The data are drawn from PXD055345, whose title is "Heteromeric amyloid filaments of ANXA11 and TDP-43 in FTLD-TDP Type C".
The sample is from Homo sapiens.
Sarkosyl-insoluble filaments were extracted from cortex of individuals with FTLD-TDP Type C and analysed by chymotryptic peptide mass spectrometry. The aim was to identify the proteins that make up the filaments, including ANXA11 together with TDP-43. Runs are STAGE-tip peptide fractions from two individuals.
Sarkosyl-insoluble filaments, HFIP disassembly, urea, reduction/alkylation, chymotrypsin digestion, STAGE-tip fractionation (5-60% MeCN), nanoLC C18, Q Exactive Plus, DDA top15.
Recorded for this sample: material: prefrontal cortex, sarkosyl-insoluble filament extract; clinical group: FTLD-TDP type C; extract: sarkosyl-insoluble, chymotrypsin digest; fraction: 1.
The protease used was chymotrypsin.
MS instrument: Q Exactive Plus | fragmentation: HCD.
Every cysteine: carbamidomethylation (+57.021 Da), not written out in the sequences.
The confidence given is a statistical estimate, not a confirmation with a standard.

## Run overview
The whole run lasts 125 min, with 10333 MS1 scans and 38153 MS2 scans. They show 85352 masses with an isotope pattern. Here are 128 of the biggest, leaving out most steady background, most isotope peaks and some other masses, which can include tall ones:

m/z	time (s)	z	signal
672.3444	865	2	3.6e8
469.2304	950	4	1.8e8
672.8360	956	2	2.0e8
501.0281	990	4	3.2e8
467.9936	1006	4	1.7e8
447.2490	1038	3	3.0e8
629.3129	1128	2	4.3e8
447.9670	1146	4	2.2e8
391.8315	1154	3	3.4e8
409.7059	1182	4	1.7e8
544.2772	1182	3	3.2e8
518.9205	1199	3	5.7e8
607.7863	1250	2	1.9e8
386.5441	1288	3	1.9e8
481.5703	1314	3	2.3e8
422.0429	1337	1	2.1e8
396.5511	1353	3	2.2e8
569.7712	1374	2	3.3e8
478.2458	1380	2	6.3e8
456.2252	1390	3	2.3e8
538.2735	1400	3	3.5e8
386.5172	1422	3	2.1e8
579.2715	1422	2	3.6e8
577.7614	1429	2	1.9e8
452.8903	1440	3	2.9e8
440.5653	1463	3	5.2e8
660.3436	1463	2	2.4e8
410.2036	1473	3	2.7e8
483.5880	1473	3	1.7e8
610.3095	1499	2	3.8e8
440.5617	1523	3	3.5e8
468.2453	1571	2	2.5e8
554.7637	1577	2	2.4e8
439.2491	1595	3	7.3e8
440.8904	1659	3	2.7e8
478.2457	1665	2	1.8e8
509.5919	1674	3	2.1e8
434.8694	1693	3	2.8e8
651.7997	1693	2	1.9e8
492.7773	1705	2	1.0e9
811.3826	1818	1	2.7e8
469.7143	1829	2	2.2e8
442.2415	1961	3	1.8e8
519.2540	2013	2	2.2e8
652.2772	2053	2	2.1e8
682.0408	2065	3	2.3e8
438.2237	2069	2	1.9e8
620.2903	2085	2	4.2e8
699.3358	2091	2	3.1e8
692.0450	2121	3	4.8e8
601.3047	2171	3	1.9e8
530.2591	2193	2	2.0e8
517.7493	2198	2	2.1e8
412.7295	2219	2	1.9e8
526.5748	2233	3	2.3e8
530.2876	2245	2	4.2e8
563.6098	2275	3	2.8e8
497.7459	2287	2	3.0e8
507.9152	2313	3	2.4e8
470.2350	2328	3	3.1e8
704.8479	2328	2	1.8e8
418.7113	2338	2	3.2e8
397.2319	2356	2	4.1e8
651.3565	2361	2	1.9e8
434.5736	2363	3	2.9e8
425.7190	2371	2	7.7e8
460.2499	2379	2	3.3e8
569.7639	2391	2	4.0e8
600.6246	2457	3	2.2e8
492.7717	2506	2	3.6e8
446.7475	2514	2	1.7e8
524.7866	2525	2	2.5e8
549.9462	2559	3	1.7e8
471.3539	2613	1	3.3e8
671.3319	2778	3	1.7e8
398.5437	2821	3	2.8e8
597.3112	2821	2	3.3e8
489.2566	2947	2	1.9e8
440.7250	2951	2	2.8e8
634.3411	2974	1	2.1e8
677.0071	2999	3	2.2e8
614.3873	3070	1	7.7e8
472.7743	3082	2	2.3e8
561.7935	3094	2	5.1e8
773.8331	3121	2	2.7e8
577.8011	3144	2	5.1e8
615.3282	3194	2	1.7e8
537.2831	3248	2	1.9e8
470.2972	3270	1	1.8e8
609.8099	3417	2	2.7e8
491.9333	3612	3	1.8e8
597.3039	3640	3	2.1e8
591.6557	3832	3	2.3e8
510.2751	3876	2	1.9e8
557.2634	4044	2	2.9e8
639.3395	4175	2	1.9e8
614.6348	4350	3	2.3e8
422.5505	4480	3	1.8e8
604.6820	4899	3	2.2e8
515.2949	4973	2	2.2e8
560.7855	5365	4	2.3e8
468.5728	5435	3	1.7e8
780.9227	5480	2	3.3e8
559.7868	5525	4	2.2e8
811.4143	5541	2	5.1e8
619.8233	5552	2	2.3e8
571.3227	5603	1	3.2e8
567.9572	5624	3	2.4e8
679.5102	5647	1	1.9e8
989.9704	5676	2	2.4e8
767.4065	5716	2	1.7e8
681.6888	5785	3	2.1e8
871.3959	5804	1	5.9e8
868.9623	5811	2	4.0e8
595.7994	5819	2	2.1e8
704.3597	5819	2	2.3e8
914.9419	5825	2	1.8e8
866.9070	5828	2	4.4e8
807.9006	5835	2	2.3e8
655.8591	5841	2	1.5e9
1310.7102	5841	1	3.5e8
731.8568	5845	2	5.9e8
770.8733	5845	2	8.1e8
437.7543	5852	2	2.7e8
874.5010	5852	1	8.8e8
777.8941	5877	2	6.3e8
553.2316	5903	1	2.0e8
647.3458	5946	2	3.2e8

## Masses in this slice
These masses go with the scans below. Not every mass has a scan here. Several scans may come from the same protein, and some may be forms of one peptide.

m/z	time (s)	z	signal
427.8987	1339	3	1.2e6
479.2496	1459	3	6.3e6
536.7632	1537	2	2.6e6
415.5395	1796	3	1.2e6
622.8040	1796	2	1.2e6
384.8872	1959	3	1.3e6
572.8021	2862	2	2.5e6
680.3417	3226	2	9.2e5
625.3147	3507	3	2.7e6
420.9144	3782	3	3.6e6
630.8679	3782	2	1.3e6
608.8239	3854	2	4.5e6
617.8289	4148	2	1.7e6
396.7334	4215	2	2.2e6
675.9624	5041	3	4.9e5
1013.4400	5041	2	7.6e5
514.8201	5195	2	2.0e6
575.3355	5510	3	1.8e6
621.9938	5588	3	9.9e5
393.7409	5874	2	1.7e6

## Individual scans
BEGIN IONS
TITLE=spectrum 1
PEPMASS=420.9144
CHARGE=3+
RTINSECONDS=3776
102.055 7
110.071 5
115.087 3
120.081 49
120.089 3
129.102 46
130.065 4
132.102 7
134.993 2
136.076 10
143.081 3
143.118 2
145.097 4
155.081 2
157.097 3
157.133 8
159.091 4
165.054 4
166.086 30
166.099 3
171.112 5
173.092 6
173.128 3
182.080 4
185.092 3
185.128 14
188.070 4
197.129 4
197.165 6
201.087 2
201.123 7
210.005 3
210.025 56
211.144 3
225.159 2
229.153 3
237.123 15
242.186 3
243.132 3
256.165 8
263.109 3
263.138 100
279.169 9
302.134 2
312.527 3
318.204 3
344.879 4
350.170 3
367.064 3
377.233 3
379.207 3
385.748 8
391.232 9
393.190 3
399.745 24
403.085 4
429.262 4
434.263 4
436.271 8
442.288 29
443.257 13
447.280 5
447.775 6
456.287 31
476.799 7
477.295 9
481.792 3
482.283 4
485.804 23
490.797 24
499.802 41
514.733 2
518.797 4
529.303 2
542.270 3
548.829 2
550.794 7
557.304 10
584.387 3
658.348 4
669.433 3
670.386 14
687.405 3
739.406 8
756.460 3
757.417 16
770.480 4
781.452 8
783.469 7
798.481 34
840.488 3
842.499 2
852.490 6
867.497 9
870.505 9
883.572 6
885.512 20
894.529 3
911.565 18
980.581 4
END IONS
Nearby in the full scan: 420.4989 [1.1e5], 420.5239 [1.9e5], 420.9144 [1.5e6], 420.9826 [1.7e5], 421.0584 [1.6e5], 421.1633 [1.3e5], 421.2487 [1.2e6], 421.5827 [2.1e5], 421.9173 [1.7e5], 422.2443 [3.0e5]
Best hit: KIVRTAELSPF (very strong)
Fragment assignments: 263.138 is y2 | 120.081 is imm. F | 499.802 is b9 2+ | 798.481 is b7 | 456.287 is b8 2+ | 166.086 is y1 | 399.745 is b7 2+ | 490.797 is b9-H2O 2+ | 911.565 is b8 | 391.232 is b7-NH3 2+ | 781.452 is b7-NH3 | 102.055 is imm. E | 201.123 is int LS | 447.775 is b8-NH3 2+ | 173.092 is int TA | 883.572 is a8 | 447.280 is b8-H2O 2+ | 145.097 is int TA-CO | 980.581 is b9-H2O | 173.128 is int LS-CO | 669.433 is b6 | 242.186 is b2 | 157.097 is int SP-CO | 185.092 is int SP | 350.170 is y3 | 243.132 is int EL | 155.081 is int TA-H2O | 225.159 is b2-NH3 | 302.134 is int TAE | 201.087 is int AE

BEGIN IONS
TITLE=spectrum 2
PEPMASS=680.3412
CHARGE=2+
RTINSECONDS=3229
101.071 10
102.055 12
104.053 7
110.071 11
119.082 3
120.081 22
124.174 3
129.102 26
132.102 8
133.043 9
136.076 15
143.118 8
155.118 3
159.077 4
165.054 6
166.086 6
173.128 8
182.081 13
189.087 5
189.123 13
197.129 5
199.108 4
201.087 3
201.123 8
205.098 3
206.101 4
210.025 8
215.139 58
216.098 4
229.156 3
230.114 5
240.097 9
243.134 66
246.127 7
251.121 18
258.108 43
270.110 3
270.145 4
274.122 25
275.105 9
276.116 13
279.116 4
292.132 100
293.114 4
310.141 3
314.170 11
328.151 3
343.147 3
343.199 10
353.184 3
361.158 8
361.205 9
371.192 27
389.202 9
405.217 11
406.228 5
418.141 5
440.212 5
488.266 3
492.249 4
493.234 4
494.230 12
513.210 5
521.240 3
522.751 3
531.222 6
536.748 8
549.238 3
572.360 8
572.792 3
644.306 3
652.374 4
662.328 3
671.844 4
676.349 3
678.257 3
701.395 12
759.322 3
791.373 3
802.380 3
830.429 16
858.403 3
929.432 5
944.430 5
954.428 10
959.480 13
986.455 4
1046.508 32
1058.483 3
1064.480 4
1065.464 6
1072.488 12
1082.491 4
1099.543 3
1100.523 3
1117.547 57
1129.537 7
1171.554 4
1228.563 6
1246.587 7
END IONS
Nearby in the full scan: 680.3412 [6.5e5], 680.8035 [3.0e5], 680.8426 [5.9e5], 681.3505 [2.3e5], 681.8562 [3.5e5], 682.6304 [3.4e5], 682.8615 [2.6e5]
Best hit: LEASEEERQVGL (very strong)
Fragment assignments: 243.134 is b2 | 215.139 is a2 | 1117.547 is y10 | 1046.508 is y9 | 830.429 is y7 | 959.480 is y8 | 189.123 is y2 | 701.395 is y6 | 1072.488 is b9 | 102.055 is imm. E | 314.170 is b3 | 101.071 is imm. Q | 132.102 is y1 | 536.748 is b9 2+ | 1246.587 is y11 | 944.430 is b8 | 1171.554 is b10 | 1100.523 is y10-NH3 | 1099.543 is y10-H2O

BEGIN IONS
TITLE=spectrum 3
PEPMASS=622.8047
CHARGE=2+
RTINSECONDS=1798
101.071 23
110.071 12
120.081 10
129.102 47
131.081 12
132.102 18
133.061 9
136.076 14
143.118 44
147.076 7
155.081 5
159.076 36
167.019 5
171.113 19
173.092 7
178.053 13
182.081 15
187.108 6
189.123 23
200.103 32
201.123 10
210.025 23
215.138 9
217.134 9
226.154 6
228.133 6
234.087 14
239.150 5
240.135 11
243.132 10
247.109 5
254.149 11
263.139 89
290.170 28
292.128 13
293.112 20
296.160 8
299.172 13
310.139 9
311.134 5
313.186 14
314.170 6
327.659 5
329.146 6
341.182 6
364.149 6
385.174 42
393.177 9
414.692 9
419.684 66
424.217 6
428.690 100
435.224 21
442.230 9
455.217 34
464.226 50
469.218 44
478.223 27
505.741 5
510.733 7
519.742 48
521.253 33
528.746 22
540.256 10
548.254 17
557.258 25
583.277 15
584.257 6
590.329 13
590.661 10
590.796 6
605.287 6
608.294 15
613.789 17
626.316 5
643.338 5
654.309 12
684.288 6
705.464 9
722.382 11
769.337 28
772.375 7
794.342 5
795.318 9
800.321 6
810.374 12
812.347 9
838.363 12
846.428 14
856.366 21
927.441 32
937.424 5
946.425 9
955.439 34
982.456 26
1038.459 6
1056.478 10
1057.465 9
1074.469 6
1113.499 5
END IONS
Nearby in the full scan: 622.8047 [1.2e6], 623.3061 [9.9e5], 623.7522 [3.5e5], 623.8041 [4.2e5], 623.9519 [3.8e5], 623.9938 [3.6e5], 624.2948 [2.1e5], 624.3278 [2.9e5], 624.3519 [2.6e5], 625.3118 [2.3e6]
Best hit: TMRGHADSVTGL (very strong)
Fragment assignments: 428.690 is b8 2+ | 419.684 is b8-H2O 2+ | 519.742 is b10-H2O 2+ | 469.218 is b9-H2O 2+ | 385.174 is b7 2+ | 955.439 is b9 | 927.441 is a9 | 290.170 is y3 | 769.337 is b7 | 478.223 is b9 2+ | 557.258 is b11 2+ | 189.123 is y2 | 528.746 is b10 2+ | 856.366 is b8 | 171.113 is y2-H2O | 132.102 is y1 | 548.254 is b11-H2O 2+ | 583.277 is b5 | 838.363 is b8-H2O | 110.071 is imm. H | 654.309 is b6 | 1056.478 is b10 | 937.424 is b9-H2O | 1113.499 is b11 | 626.316 is a6 | 327.659 is b6 2+

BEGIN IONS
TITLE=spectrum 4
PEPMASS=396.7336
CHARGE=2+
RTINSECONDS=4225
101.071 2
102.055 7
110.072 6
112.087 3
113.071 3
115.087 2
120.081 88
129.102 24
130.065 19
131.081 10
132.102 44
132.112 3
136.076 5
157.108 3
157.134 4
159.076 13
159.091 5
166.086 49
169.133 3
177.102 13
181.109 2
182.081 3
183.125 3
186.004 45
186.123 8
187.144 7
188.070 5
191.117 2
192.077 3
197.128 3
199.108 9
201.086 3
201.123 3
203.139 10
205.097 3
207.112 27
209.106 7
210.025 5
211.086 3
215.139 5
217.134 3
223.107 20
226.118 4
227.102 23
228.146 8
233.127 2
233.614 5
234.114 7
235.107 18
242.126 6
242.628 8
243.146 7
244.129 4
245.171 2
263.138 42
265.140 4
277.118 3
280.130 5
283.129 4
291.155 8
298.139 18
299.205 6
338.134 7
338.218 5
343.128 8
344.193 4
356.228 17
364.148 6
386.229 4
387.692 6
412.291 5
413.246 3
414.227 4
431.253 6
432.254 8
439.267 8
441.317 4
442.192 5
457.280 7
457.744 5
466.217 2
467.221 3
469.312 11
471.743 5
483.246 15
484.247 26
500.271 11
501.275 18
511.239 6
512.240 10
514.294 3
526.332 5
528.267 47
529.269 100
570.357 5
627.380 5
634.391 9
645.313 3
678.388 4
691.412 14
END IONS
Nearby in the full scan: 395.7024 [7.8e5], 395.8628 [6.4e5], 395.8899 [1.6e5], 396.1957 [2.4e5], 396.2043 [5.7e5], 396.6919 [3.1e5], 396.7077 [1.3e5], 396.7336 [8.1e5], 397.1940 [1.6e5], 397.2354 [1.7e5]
Best hit: TGGKILGF (very strong)
Fragment assignments: 120.081 is imm. F | 166.086 is y1 | 223.107 is y2 | 356.228 is int GGKI | 691.412 is y7 | 159.076 is b2 | 131.081 is a2 | 634.391 is y6 | 439.267 is b5-H2O | 457.280 is b5 | 243.146 is int GGK | 299.205 is int GKI | 412.291 is int GKIL | 570.357 is b6 | 627.380 is b7 | 344.193 is b4 | 205.097 is y2-H2O

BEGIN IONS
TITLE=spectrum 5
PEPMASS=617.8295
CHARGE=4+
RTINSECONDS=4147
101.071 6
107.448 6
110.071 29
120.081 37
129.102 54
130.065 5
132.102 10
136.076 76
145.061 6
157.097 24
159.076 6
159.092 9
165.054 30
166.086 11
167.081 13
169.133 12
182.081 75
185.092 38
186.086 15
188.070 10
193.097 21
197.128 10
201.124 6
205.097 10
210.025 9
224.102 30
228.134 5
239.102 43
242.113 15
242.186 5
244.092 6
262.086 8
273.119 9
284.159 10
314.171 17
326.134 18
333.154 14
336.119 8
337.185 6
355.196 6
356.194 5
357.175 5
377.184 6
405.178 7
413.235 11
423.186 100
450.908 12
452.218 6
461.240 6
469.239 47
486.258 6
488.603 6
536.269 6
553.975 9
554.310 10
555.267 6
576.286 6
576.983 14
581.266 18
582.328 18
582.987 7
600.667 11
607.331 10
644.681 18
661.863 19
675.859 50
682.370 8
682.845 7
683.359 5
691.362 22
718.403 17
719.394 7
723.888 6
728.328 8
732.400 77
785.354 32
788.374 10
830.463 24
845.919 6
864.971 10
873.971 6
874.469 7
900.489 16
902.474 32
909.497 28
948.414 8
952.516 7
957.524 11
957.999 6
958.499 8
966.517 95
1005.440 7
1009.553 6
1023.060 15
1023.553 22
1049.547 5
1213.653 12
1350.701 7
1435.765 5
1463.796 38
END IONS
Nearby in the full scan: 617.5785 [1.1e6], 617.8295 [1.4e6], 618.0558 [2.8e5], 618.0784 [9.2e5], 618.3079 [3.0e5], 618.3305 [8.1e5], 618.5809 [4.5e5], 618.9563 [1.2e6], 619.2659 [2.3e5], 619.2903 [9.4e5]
Best hit: LKDGRVVTSEQHIPVSANLPSGY at M+1 (very strong)
Fragment assignments: 423.186 is y4 | 966.517 is b18 2+ | 732.400 is b13 2+ | 136.076 is imm. Y | 182.081 is y1 | 675.859 is b12 2+ | 469.239 is int PVSAN | 239.102 is y2 | 1463.796 is b13 | 185.092 is int PS | 224.102 is int PSG-H2O | 110.071 is imm. H | 909.497 is b17 2+ | 830.463 is b15 2+ | 157.097 is int PS-CO | 1023.553 is b19 2+ 13C | 326.134 is y3 | 644.681 is b18 3+ | 582.328 is int PVSANL | 900.489 is b17-H2O 2+ | 186.086 is int AN | 242.113 is int PSG | 1023.060 is b19 2+ | 167.081 is int PS-H2O | 450.908 is b12 3+ | 169.133 is int PV-CO | 1213.653 is b11 | 554.310 is b15 3+ 13C | 864.971 is b16-H2O 2+ | 197.128 is int PV | 607.331 is b11 2+ | 284.159 is int PVS | 553.975 is b15 3+ | 273.119 is int SAN | 958.499 is b18-NH3 2+ 13C | 682.370 is b19 3+ | 874.469 is b16 2+ 13C | 1350.701 is b12 | 682.845 is y13-H2O 2+ | 405.178 is y4-H2O | 582.987 is b16 3+ | 201.124 is int VT | 355.196 is int PVSA | 159.076 is int SA | 488.603 is b13 3+ | 723.888 is b13-NH3 2+ | 101.071 is imm. Q | 957.999 is b18-NH3 2+ | 873.971 is b16 2+ | 536.269 is y5 | 145.061 is int SG | 228.134 is int NL | 242.186 is b2

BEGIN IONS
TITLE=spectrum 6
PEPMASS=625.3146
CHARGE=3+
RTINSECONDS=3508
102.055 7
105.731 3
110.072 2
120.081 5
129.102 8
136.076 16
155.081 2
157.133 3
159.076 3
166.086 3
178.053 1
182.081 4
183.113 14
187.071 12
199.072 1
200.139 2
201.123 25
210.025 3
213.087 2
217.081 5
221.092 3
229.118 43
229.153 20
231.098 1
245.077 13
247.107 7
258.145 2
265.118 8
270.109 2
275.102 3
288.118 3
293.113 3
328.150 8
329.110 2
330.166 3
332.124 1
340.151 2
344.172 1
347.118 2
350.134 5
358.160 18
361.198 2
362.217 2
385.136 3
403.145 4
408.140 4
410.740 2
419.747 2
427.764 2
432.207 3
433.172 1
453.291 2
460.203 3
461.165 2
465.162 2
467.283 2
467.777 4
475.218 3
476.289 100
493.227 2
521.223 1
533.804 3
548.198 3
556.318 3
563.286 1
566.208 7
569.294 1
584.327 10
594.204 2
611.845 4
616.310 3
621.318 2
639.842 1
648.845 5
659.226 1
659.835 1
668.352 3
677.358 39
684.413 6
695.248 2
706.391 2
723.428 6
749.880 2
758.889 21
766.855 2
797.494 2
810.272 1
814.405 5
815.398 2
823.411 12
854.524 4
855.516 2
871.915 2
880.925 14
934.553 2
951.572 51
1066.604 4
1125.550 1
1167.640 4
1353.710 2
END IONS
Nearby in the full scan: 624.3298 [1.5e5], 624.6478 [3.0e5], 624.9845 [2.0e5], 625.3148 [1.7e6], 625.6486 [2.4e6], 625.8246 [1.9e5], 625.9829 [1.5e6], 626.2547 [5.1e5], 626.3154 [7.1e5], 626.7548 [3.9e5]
Best hit: LDEYGETDPGLKRGNPL (very strong)
Fragment assignments: 476.289 is y9 2+ | 951.572 is y9 | 229.118 is b2 | 677.358 is y13 2+ | 201.123 is a2 | 758.889 is y14 2+ | 229.153 is y2 | 358.160 is b3 | 136.076 is imm. Y | 880.925 is y16 2+ | 245.077 is int DE | 823.411 is y15 2+ | 187.071 is int GE | 584.327 is y11 2+ | 265.118 is int EY-CO | 102.055 is imm. E | 684.413 is y6 | 648.845 is y12 2+ | 350.134 is int EYG | 217.081 is int TD | 854.524 is y8 | 403.145 is int GETD | 408.140 is int DEY | 1066.604 is y10 | 467.777 is y9-NH3 2+ | 1167.640 is y11 | 275.102 is int EY-H2O | 221.092 is int YG | 556.318 is y5 | 668.352 is y13-H2O 2+ | 533.804 is y10 2+ | 330.166 is a3 | 288.118 is int GET | 159.076 is int GE-CO | 293.113 is int EY | 155.081 is int PG | 1353.710 is y13 | 934.553 is y9-NH3 | 427.764 is y8 2+ | 340.151 is b3-H2O | 270.109 is int DPG | 493.227 is a4 | 465.162 is int DEYG | 213.087 is int DP | 797.494 is y7 | 749.880 is y14-H2O 2+ | 871.915 is b16 2+ | 639.842 is y12-H2O 2+ | 231.098 is int ET | 199.072 is int TD-H2O | 521.223 is b4 | 332.124 is int EYG-H2O

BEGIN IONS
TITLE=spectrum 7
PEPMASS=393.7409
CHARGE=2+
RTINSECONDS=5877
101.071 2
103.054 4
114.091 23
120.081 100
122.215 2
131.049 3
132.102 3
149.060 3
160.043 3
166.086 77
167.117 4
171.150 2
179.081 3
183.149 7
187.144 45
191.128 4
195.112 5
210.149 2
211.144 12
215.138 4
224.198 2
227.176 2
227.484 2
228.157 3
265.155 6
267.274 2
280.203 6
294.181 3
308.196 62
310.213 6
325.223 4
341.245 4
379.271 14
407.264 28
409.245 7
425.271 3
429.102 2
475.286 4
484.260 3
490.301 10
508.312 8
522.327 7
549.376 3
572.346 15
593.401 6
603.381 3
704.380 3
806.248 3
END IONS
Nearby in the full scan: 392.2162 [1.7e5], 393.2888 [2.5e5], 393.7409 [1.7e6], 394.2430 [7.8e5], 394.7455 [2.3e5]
Best hit: TLPPLVF (moderate)
Fragment assignments: 120.081 is imm. F | 166.086 is y1 | 308.196 is int LPP | 187.144 is a2 | 407.264 is int PPLV | 572.346 is y5 | 211.144 is int LP | 409.245 is b4 | 522.327 is b5 | 183.149 is int LP-CO | 265.155 is y2 | 310.213 is int PLV | 195.112 is int PP | 215.138 is b2 | 167.117 is int PP-CO | 475.286 is y4 | 603.381 is b6-H2O | 294.181 is b3-H2O

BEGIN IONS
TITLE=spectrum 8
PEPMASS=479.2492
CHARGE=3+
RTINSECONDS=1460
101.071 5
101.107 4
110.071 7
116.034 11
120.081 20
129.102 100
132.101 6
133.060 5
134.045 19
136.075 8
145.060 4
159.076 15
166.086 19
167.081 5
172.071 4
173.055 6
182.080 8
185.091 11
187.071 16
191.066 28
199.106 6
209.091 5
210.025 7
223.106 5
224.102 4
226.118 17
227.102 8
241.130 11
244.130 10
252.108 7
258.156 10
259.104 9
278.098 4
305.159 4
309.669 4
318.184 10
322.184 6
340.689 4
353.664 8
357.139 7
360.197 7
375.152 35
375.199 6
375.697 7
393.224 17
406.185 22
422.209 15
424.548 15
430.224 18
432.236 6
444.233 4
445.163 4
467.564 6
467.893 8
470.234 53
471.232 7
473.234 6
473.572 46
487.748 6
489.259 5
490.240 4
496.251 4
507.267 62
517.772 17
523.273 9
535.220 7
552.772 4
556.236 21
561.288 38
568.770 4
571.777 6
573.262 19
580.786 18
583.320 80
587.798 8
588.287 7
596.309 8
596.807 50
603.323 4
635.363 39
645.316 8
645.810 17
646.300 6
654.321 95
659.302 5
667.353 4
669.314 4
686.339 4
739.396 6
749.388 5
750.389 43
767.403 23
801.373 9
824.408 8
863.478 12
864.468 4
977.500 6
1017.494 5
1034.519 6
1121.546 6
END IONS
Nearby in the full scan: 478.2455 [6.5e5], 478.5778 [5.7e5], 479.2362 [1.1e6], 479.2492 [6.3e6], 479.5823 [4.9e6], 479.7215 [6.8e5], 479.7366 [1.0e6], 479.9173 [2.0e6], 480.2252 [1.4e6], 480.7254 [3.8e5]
Best hit: KDASGNLDKNARF (very strong)
Fragment assignments: 654.321 is y12 2+ | 507.267 is y4 | 596.807 is y11 2+ | 473.572 is precursor-NH3 3+ | 750.389 is y6 | 635.363 is y5 | 561.288 is y10 2+ | 556.236 is b6-NH3 | 120.081 is imm. F | 573.262 is b6 | 166.086 is y1 | 226.118 is b2-H2O | 393.224 is y3 | 645.810 is y12-NH3 2+ | 517.772 is y9 2+ | 187.071 is int DA | 159.076 is int AS | 863.478 is y7 | 318.184 is y5 2+ | 244.130 is b2 | 801.373 is b8 | 259.104 is int SGN | 227.102 is b2-NH3 | 645.316 is y12-H2O 2+ | 587.798 is y11-H2O 2+ | 375.697 is y6 2+ | 588.287 is y11-NH3 2+ | 432.236 is y7 2+ | 322.184 is y2 | 489.259 is y8 2+ | 490.240 is y4-NH3 | 552.772 is y10-NH3 2+ | 305.159 is y2-NH3 | 669.314 is b7-NH3 | 101.107 is a1 | 172.071 is int GN | 309.669 is y5-NH3 2+ | 686.339 is b7 | 145.060 is int SG

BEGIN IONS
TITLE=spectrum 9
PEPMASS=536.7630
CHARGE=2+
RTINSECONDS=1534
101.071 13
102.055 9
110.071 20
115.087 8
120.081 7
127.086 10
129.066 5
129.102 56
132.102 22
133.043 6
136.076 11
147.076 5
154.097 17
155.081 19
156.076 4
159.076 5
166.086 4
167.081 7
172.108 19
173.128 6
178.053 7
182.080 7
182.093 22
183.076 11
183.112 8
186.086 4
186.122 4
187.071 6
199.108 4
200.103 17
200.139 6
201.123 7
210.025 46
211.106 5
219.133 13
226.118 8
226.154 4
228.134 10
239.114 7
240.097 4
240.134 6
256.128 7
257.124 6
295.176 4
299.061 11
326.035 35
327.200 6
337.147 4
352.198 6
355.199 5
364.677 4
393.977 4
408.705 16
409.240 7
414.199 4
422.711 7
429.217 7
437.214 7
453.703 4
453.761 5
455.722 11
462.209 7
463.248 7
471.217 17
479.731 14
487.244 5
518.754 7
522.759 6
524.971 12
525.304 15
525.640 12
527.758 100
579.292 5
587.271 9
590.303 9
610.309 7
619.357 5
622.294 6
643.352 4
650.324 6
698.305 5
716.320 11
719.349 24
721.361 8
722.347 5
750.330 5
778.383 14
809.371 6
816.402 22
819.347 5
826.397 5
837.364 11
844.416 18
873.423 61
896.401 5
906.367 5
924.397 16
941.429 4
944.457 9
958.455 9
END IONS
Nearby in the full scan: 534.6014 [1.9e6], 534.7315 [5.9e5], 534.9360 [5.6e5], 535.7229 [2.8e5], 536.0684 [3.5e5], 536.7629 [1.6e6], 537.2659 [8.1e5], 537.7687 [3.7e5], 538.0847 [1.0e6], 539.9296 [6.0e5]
Best hit: QAGPPRCSSL (very strong)
Fragment assignments: 527.758 is precursor-H2O 2+ | 873.423 is y8 | 719.349 is y6 | 182.093 is b2-H2O | 816.402 is y7 | 132.102 is y1 | 172.108 is a2 | 155.081 is int GP | 471.217 is b9 2+ | 200.103 is b2 | 408.705 is y7 2+ | 924.397 is b9-NH3 | 219.133 is y2 | 101.071 is a1 | 837.364 is b8-NH3 | 183.076 is b2-NH3 | 127.086 is int GP-CO | 944.457 is y9 | 590.303 is b6-NH3 | 226.118 is int AGP | 462.209 is b9-H2O 2+ | 201.123 is y2-H2O | 239.114 is b3-H2O | 437.214 is y8 2+ | 622.294 is y5 | 133.043 is imm. C(cam) | 257.124 is b3 | 129.066 is int AG | 750.330 is b7-NH3 | 337.147 is b4-NH3 | 240.097 is b3-NH3 | 941.429 is b9

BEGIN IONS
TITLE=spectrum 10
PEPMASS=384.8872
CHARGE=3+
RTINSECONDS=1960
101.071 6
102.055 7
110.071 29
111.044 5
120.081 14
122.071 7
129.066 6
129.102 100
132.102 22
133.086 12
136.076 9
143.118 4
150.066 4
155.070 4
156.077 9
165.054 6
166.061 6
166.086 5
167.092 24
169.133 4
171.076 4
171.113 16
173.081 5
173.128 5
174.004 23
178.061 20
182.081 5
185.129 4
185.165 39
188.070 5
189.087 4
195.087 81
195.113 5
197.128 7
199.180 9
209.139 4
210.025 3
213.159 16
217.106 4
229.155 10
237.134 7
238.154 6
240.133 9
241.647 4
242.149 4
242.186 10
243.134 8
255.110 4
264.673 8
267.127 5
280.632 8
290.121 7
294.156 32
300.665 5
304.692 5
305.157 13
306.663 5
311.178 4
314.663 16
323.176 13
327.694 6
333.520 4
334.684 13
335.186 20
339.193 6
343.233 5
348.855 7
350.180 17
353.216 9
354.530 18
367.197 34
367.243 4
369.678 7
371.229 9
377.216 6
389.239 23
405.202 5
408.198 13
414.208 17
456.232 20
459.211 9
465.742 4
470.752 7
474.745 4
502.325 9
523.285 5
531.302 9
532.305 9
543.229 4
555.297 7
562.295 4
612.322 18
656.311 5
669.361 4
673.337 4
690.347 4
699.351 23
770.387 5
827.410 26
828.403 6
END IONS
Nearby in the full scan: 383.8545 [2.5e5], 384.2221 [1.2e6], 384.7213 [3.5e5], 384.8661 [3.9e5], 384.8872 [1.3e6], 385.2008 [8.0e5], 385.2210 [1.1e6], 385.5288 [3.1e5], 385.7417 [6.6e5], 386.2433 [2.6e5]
Best hit: VLIGASGVGRSH (very strong)
Fragment assignments: 185.165 is a2 | 110.071 is imm. H | 827.410 is y9 | 699.351 is y7 | 456.232 is y4 | 612.322 is y6 | 350.180 is y7 2+ | 414.208 is y9 2+ | 213.159 is b2 | 156.077 is y1 | 470.752 is y10 2+ | 555.297 is y5 | 306.663 is y6 2+ | 770.387 is y8 | 405.202 is y9-H2O 2+ | 242.149 is int IGA

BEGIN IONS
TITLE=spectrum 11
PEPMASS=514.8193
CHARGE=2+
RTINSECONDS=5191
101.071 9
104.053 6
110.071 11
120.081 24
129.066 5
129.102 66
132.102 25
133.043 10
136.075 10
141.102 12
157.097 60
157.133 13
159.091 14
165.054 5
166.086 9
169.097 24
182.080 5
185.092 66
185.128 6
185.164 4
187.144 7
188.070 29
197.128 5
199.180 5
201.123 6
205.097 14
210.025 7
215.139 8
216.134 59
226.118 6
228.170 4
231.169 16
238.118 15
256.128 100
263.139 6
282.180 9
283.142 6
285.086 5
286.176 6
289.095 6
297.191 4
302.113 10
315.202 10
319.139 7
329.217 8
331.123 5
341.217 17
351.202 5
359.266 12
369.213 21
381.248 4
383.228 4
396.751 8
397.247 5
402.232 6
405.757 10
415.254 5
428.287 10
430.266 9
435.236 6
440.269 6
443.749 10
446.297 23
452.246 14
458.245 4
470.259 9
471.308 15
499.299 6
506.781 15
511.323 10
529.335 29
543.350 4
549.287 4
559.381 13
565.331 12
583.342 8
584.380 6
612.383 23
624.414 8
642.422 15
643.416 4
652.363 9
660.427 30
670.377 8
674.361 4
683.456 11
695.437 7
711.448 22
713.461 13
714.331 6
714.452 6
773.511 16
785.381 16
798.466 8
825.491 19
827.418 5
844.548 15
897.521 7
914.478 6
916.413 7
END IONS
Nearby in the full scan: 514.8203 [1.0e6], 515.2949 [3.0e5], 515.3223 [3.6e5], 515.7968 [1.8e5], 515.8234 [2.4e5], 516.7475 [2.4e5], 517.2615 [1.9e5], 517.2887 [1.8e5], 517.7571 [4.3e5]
Best hit: SPALTISKVL (very strong)
Fragment assignments: 256.128 is b3 | 185.092 is b2 | 157.097 is a2 | 216.134 is int SK | 660.427 is y6 | 132.102 is y1 | 169.097 is int PA | 446.297 is y4 | 369.213 is b4 | 341.217 is a4 | 773.511 is y7 | 231.169 is y2 | 844.548 is y8 | 238.118 is b3-H2O | 642.422 is y6-H2O | 471.308 is y9 2+ | 452.246 is b5-H2O | 559.381 is y5 | 157.133 is int AL-CO | 565.331 is b6-H2O | 359.266 is y3 | 141.102 is int PA-CO | 428.287 is y4-H2O | 315.202 is int SKV | 470.259 is b5 | 430.266 is int TISK | 282.180 is int PAL | 652.363 is b7-H2O | 670.377 is b7 | 798.466 is b8 | 215.139 is int LT | 329.217 is int ISK | 583.342 is b6 | 187.144 is int LT-CO | 201.123 is int IS | 286.176 is int ALT | 440.269 is b9-H2O 2+ | 185.128 is int AL | 351.202 is b4-H2O | 197.128 is int LT-H2O | 415.254 is int LTIS | 297.191 is int SKV-H2O | 383.228 is int PALT | 228.170 is int KV

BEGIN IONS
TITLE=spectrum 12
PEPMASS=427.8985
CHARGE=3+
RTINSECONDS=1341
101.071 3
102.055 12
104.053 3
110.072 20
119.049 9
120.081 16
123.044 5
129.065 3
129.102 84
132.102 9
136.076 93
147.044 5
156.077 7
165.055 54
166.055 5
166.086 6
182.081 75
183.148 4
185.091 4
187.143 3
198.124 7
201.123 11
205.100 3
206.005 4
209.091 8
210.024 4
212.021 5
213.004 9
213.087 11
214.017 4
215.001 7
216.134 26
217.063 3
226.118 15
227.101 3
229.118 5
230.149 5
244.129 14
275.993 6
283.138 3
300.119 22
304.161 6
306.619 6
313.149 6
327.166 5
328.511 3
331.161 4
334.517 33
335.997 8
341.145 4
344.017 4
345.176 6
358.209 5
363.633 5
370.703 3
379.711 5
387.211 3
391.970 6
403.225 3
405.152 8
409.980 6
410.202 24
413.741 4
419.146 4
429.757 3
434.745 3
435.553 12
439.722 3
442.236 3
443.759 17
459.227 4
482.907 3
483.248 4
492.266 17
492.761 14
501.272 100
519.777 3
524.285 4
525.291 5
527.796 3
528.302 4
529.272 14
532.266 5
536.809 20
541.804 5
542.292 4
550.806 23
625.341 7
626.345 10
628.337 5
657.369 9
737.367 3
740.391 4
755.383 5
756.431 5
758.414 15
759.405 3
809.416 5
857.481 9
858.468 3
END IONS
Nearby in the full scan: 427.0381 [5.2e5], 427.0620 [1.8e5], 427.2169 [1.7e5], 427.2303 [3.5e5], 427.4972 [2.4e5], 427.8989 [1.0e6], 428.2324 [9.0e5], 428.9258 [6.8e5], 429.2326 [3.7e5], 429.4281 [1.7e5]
Best hit: DKTKSGRIDVY (very strong)
Fragment assignments: 501.272 is b9 2+ | 136.076 is imm. Y | 182.081 is y1 | 216.134 is a2 | 550.806 is b10 2+ | 492.266 is b9-H2O 2+ | 443.759 is b8 2+ | 226.118 is b2-H2O | 244.129 is b2 | 492.761 is b9-NH3 2+ | 345.176 is b3 | 809.416 is y7 | 327.166 is b3-H2O | 541.804 is b10-H2O 2+ | 542.292 is b5-H2O | 519.777 is y9 2+ | 227.101 is b2-NH3

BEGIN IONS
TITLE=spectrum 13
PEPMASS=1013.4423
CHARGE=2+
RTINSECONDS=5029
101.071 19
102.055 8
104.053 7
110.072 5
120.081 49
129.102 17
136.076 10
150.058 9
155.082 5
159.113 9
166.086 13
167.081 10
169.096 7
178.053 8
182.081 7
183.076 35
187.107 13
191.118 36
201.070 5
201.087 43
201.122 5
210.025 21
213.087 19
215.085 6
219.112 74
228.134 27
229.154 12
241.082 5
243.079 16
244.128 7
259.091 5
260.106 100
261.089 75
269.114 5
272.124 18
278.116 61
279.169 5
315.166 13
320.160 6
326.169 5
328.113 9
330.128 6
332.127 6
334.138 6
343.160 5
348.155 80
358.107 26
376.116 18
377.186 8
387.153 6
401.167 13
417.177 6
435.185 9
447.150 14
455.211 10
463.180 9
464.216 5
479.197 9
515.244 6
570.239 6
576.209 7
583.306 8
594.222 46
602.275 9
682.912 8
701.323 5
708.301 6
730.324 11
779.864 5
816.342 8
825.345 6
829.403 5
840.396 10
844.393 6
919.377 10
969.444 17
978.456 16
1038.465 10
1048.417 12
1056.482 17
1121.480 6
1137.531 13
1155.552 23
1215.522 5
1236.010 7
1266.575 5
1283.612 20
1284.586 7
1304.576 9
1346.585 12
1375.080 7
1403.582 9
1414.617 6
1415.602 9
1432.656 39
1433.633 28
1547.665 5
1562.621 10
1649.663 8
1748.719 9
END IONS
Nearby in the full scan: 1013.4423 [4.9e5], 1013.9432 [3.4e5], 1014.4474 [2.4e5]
Best hit: FAEMDPDLEKQEESVQM (very strong)
Fragment assignments: 260.106 is y2-H2O | 348.155 is b3 | 261.089 is y2-NH3 | 219.112 is b2 | 278.116 is y2 | 120.081 is imm. F | 594.222 is b5 | 201.087 is int AE | 1432.656 is y12 | 191.118 is a2 | 183.076 is int AE-H2O | 1433.633 is b12 | 228.134 is int VQ | 358.107 is int EMD-H2O | 213.087 is int DP | 101.071 is imm. Q | 376.116 is int EMD | 978.456 is y8 | 447.150 is int AEMD | 315.166 is int SVQ | 187.107 is int SV | 1048.417 is b9 | 455.211 is int PDLE | 919.377 is b8 | 1304.576 is b11 | 159.113 is int SV-CO | 1415.602 is b12-H2O | 150.058 is y1 | 328.113 is int DPD | 479.197 is b4 | 602.275 is y10-NH3 2+ | 102.055 is imm. E | 816.342 is b14-H2O 2+ | 583.306 is int PDLEK | 377.186 is y3 | 169.096 is int SV-H2O | 104.053 is imm. M | 576.209 is b5-H2O | 825.345 is b14 2+ | 332.127 is int AEM | 708.301 is b12-H2O 2+ | 515.244 is int EKQE | 387.153 is int QEE | 320.160 is a3 | 464.216 is y4 | 241.082 is int EE-H2O | 1547.665 is y13 | 259.091 is int EE | 326.169 is int PDL

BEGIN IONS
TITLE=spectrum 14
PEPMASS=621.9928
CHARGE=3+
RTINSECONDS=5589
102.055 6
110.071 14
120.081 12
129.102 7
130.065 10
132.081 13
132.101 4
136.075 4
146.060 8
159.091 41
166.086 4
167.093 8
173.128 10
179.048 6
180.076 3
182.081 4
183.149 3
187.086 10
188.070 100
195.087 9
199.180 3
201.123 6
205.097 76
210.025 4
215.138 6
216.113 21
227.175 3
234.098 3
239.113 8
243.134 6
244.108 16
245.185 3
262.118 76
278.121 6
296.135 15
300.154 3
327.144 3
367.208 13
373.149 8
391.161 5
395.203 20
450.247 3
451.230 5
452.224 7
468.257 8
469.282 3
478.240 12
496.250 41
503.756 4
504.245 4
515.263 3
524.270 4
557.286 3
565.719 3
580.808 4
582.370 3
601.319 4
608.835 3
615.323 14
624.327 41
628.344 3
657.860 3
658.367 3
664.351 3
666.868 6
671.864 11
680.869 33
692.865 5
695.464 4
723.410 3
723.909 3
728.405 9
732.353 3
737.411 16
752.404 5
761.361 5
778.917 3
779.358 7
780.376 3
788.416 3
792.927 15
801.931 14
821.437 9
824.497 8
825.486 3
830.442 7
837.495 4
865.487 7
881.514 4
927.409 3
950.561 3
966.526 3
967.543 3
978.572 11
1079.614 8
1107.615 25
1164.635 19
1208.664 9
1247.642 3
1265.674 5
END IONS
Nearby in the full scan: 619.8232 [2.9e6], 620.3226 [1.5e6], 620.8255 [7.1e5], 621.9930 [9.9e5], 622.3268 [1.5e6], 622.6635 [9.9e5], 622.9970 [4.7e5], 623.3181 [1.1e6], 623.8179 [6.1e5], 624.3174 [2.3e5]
Best hit: SIGHTPADARIQILEGW (very strong)
Fragment assignments: 205.097 is y1 | 262.118 is y2 | 624.327 is b12 2+ | 496.250 is b5 | 159.091 is imm. W | 680.869 is b13 2+ | 395.203 is b4 | 737.411 is b14 2+ | 244.108 is y2-H2O | 792.927 is b15-H2O 2+ | 296.135 is int GHT | 615.323 is b12-H2O 2+ | 801.931 is b15 2+ | 110.071 is imm. H | 367.208 is a4 | 478.240 is b5-H2O | 671.864 is b13-H2O 2+ | 187.086 is y1-H2O | 173.128 is a2 | 728.405 is b14-H2O 2+ | 821.437 is b16-H2O 2+ | 195.087 is int GH | 373.149 is y3-H2O | 239.113 is int HT | 167.093 is int GH-CO | 468.257 is a5 | 830.442 is b16 2+ | 102.055 is imm. E | 243.134 is int LE | 201.123 is b2 | 215.138 is int LE-CO | 391.161 is y3 | 761.361 is b8-H2O | 503.756 is b10 2+ | 504.245 is y4 | 300.154 is int LEG | 199.180 is int IL-CO | 1247.642 is b12 | 227.175 is int IL

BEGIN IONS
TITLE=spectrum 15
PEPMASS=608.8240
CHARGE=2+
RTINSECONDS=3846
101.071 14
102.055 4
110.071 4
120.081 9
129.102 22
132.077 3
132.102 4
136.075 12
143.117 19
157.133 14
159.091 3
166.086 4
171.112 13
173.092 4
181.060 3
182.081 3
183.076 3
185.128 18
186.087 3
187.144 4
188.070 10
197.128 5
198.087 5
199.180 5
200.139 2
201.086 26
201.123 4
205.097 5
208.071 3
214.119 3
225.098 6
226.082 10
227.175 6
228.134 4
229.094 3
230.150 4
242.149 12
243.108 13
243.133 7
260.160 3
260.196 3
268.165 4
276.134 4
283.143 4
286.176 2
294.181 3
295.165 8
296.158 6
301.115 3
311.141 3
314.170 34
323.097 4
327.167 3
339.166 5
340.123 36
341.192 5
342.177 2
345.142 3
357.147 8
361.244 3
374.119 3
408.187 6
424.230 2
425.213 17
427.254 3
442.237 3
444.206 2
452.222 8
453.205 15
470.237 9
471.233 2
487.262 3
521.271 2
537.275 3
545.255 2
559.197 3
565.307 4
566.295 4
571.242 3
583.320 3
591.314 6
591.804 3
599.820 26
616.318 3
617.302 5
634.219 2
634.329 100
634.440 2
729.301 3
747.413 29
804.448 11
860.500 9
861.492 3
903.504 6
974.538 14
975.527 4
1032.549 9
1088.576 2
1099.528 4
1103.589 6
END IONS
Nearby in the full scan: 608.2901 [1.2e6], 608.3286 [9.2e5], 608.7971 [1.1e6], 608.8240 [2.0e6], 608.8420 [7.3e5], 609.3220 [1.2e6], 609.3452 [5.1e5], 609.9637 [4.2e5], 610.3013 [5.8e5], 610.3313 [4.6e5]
Best hit: QNNLLPSRQF (very strong)
Fragment assignments: 634.329 is y5 | 340.123 is b3-NH3 | 747.413 is y6 | 599.820 is precursor-H2O 2+ | 453.205 is b4-NH3 | 974.538 is y8 | 101.071 is a1 | 243.108 is b2 | 226.082 is b2-NH3 | 120.081 is imm. F | 470.237 is b4 | 860.500 is y7 | 357.147 is b3 | 452.222 is b4-H2O | 225.098 is b2-H2O | 227.175 is int LL | 199.180 is int LL-CO | 617.302 is y5-NH3 | 341.192 is int PSR | 166.086 is y1 | 565.307 is b5-H2O | 228.134 is int NL | 276.134 is y2-H2O | 566.295 is b5-NH3 | 583.320 is b5 | 616.318 is y5-H2O | 229.094 is int NN | 442.237 is a4 | 537.275 is y4 | 1088.576 is y9 | 200.139 is int NL-CO | 342.177 is int NNL

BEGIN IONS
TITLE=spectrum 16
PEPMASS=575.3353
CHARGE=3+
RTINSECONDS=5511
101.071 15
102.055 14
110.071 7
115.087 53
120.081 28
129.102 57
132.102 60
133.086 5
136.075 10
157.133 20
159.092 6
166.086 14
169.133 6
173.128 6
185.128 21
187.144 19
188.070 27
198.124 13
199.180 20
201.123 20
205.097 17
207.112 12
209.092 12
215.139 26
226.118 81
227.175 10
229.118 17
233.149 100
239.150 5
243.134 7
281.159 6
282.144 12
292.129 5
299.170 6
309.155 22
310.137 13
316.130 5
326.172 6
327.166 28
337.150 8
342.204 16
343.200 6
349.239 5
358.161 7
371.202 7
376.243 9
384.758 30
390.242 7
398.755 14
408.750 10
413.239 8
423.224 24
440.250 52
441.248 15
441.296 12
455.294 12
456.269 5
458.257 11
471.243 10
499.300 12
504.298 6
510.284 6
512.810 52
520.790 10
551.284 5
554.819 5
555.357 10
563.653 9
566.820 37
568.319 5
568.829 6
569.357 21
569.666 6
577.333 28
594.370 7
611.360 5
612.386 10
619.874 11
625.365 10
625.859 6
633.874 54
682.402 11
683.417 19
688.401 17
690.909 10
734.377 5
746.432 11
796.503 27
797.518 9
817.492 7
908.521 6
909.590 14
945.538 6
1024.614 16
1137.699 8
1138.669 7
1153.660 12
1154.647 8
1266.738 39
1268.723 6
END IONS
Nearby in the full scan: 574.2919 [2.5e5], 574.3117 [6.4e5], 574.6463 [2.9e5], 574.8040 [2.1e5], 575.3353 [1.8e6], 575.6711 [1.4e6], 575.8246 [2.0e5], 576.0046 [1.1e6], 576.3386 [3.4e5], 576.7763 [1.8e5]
Best hit: KQNKIAILDIEPQTL (very strong)
Fragment assignments: 233.149 is y2 | 132.102 is y1 | 633.874 is b11 2+ | 440.250 is y4-H2O | 512.810 is b9 2+ | 1266.738 is b11 | 120.081 is b2-H2O 2+ | 327.166 is int PQT | 796.503 is b7 | 215.139 is y2-H2O | 309.155 is int PQT-H2O | 569.357 is b10 2+ | 683.417 is b6 | 1024.614 is b9 | 342.204 is int ILD | 101.071 is imm. Q | 909.590 is b8 | 102.055 is imm. E | 398.755 is b7 2+ | 499.300 is b4 | 455.294 is b8 2+ | 458.257 is y4 | 682.402 is b12 2+ | 746.432 is b13 2+ | 612.386 is b5 | 625.365 is b11-NH3 2+ | 471.243 is int LDIE | 1137.699 is b10 | 413.239 is int AILD | 358.161 is int DIE | 390.242 is b7-NH3 2+ | 594.370 is b5-H2O | 371.202 is b3 | 343.200 is y3-H2O | 569.666 is precursor-NH3 3+ | 504.298 is b9-NH3 2+ | 239.150 is b2-H2O

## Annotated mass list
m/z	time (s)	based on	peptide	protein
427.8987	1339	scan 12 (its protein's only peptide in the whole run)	DKTKSGRIDVY	PEF1 (rests on one peptide)
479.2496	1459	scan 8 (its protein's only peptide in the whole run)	KDASGNLDKNARF	DOCK9 (rests on one peptide)
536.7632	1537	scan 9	QAGPPRCSSL	SNRNP40
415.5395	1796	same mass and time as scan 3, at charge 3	TMRGHADSVTGL	SNRNP40
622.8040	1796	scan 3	TMRGHADSVTGL	SNRNP40
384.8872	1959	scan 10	VLIGASGVGRSH	MPP1
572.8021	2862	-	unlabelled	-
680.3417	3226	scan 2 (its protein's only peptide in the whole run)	LEASEEERQVGL	BOP1 (rests on one peptide)
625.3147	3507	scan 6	LDEYGETDPGLKRGNPL	UBR1
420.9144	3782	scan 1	KIVRTAELSPF	MPP1
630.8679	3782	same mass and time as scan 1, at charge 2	KIVRTAELSPF	MPP1
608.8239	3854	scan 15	QNNLLPSRQF	RPS15A
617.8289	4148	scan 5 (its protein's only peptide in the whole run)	LKDGRVVTSEQHIPVSANLPSGY at M+1	DOCK9 (rests on one peptide)
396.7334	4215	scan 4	TGGKILGF	RPS15A
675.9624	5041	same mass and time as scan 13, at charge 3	FAEMDPDLEKQEESVQM	UBR1
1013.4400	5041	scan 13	FAEMDPDLEKQEESVQM	UBR1
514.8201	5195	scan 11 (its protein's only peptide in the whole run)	SPALTISKVL	UBE2D2 (or a close relative) (rests on one peptide)
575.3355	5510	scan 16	KQNKIAILDIEPQTL	MPP1
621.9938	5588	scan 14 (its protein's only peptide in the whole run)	SIGHTPADARIQILEGW	NQO1 (rests on one peptide)
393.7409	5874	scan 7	TLPPLVF (uncertain)	-

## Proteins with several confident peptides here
- Scans 1, 10 and 16: 3 peptides of 55 kDa erythrocyte membrane protein (MPP1, Q00013). These scans cover residues 286-297 and 371-396 of its 466 residues.
- Scans 3 and 9: 2 peptides of U5 small nuclear ribonucleoprotein 40 kDa protein (SNRNP40, Q96DI7). These scans cover residues 46-55 and 230-241 of its 357 residues.
- Scans 4 and 15: 2 peptides of Small ribosomal subunit protein uS8 (RPS15A, P62244). These scans cover residues 90-99 and 121-128 of its 130 residues.
- Scans 5 and 8: 2 peptides of Dedicator of cytokinesis protein 9 (DOCK9, Q9BZ29). These scans cover residues 534-546 and 763-785 of its 2069 residues.
- Scans 6 and 13: 2 peptides of E3 ubiquitin-protein ligase UBR1 (UBR1, Q8IWV7). These scans cover residues 52-68 and 1692-1708 of its 1749 residues.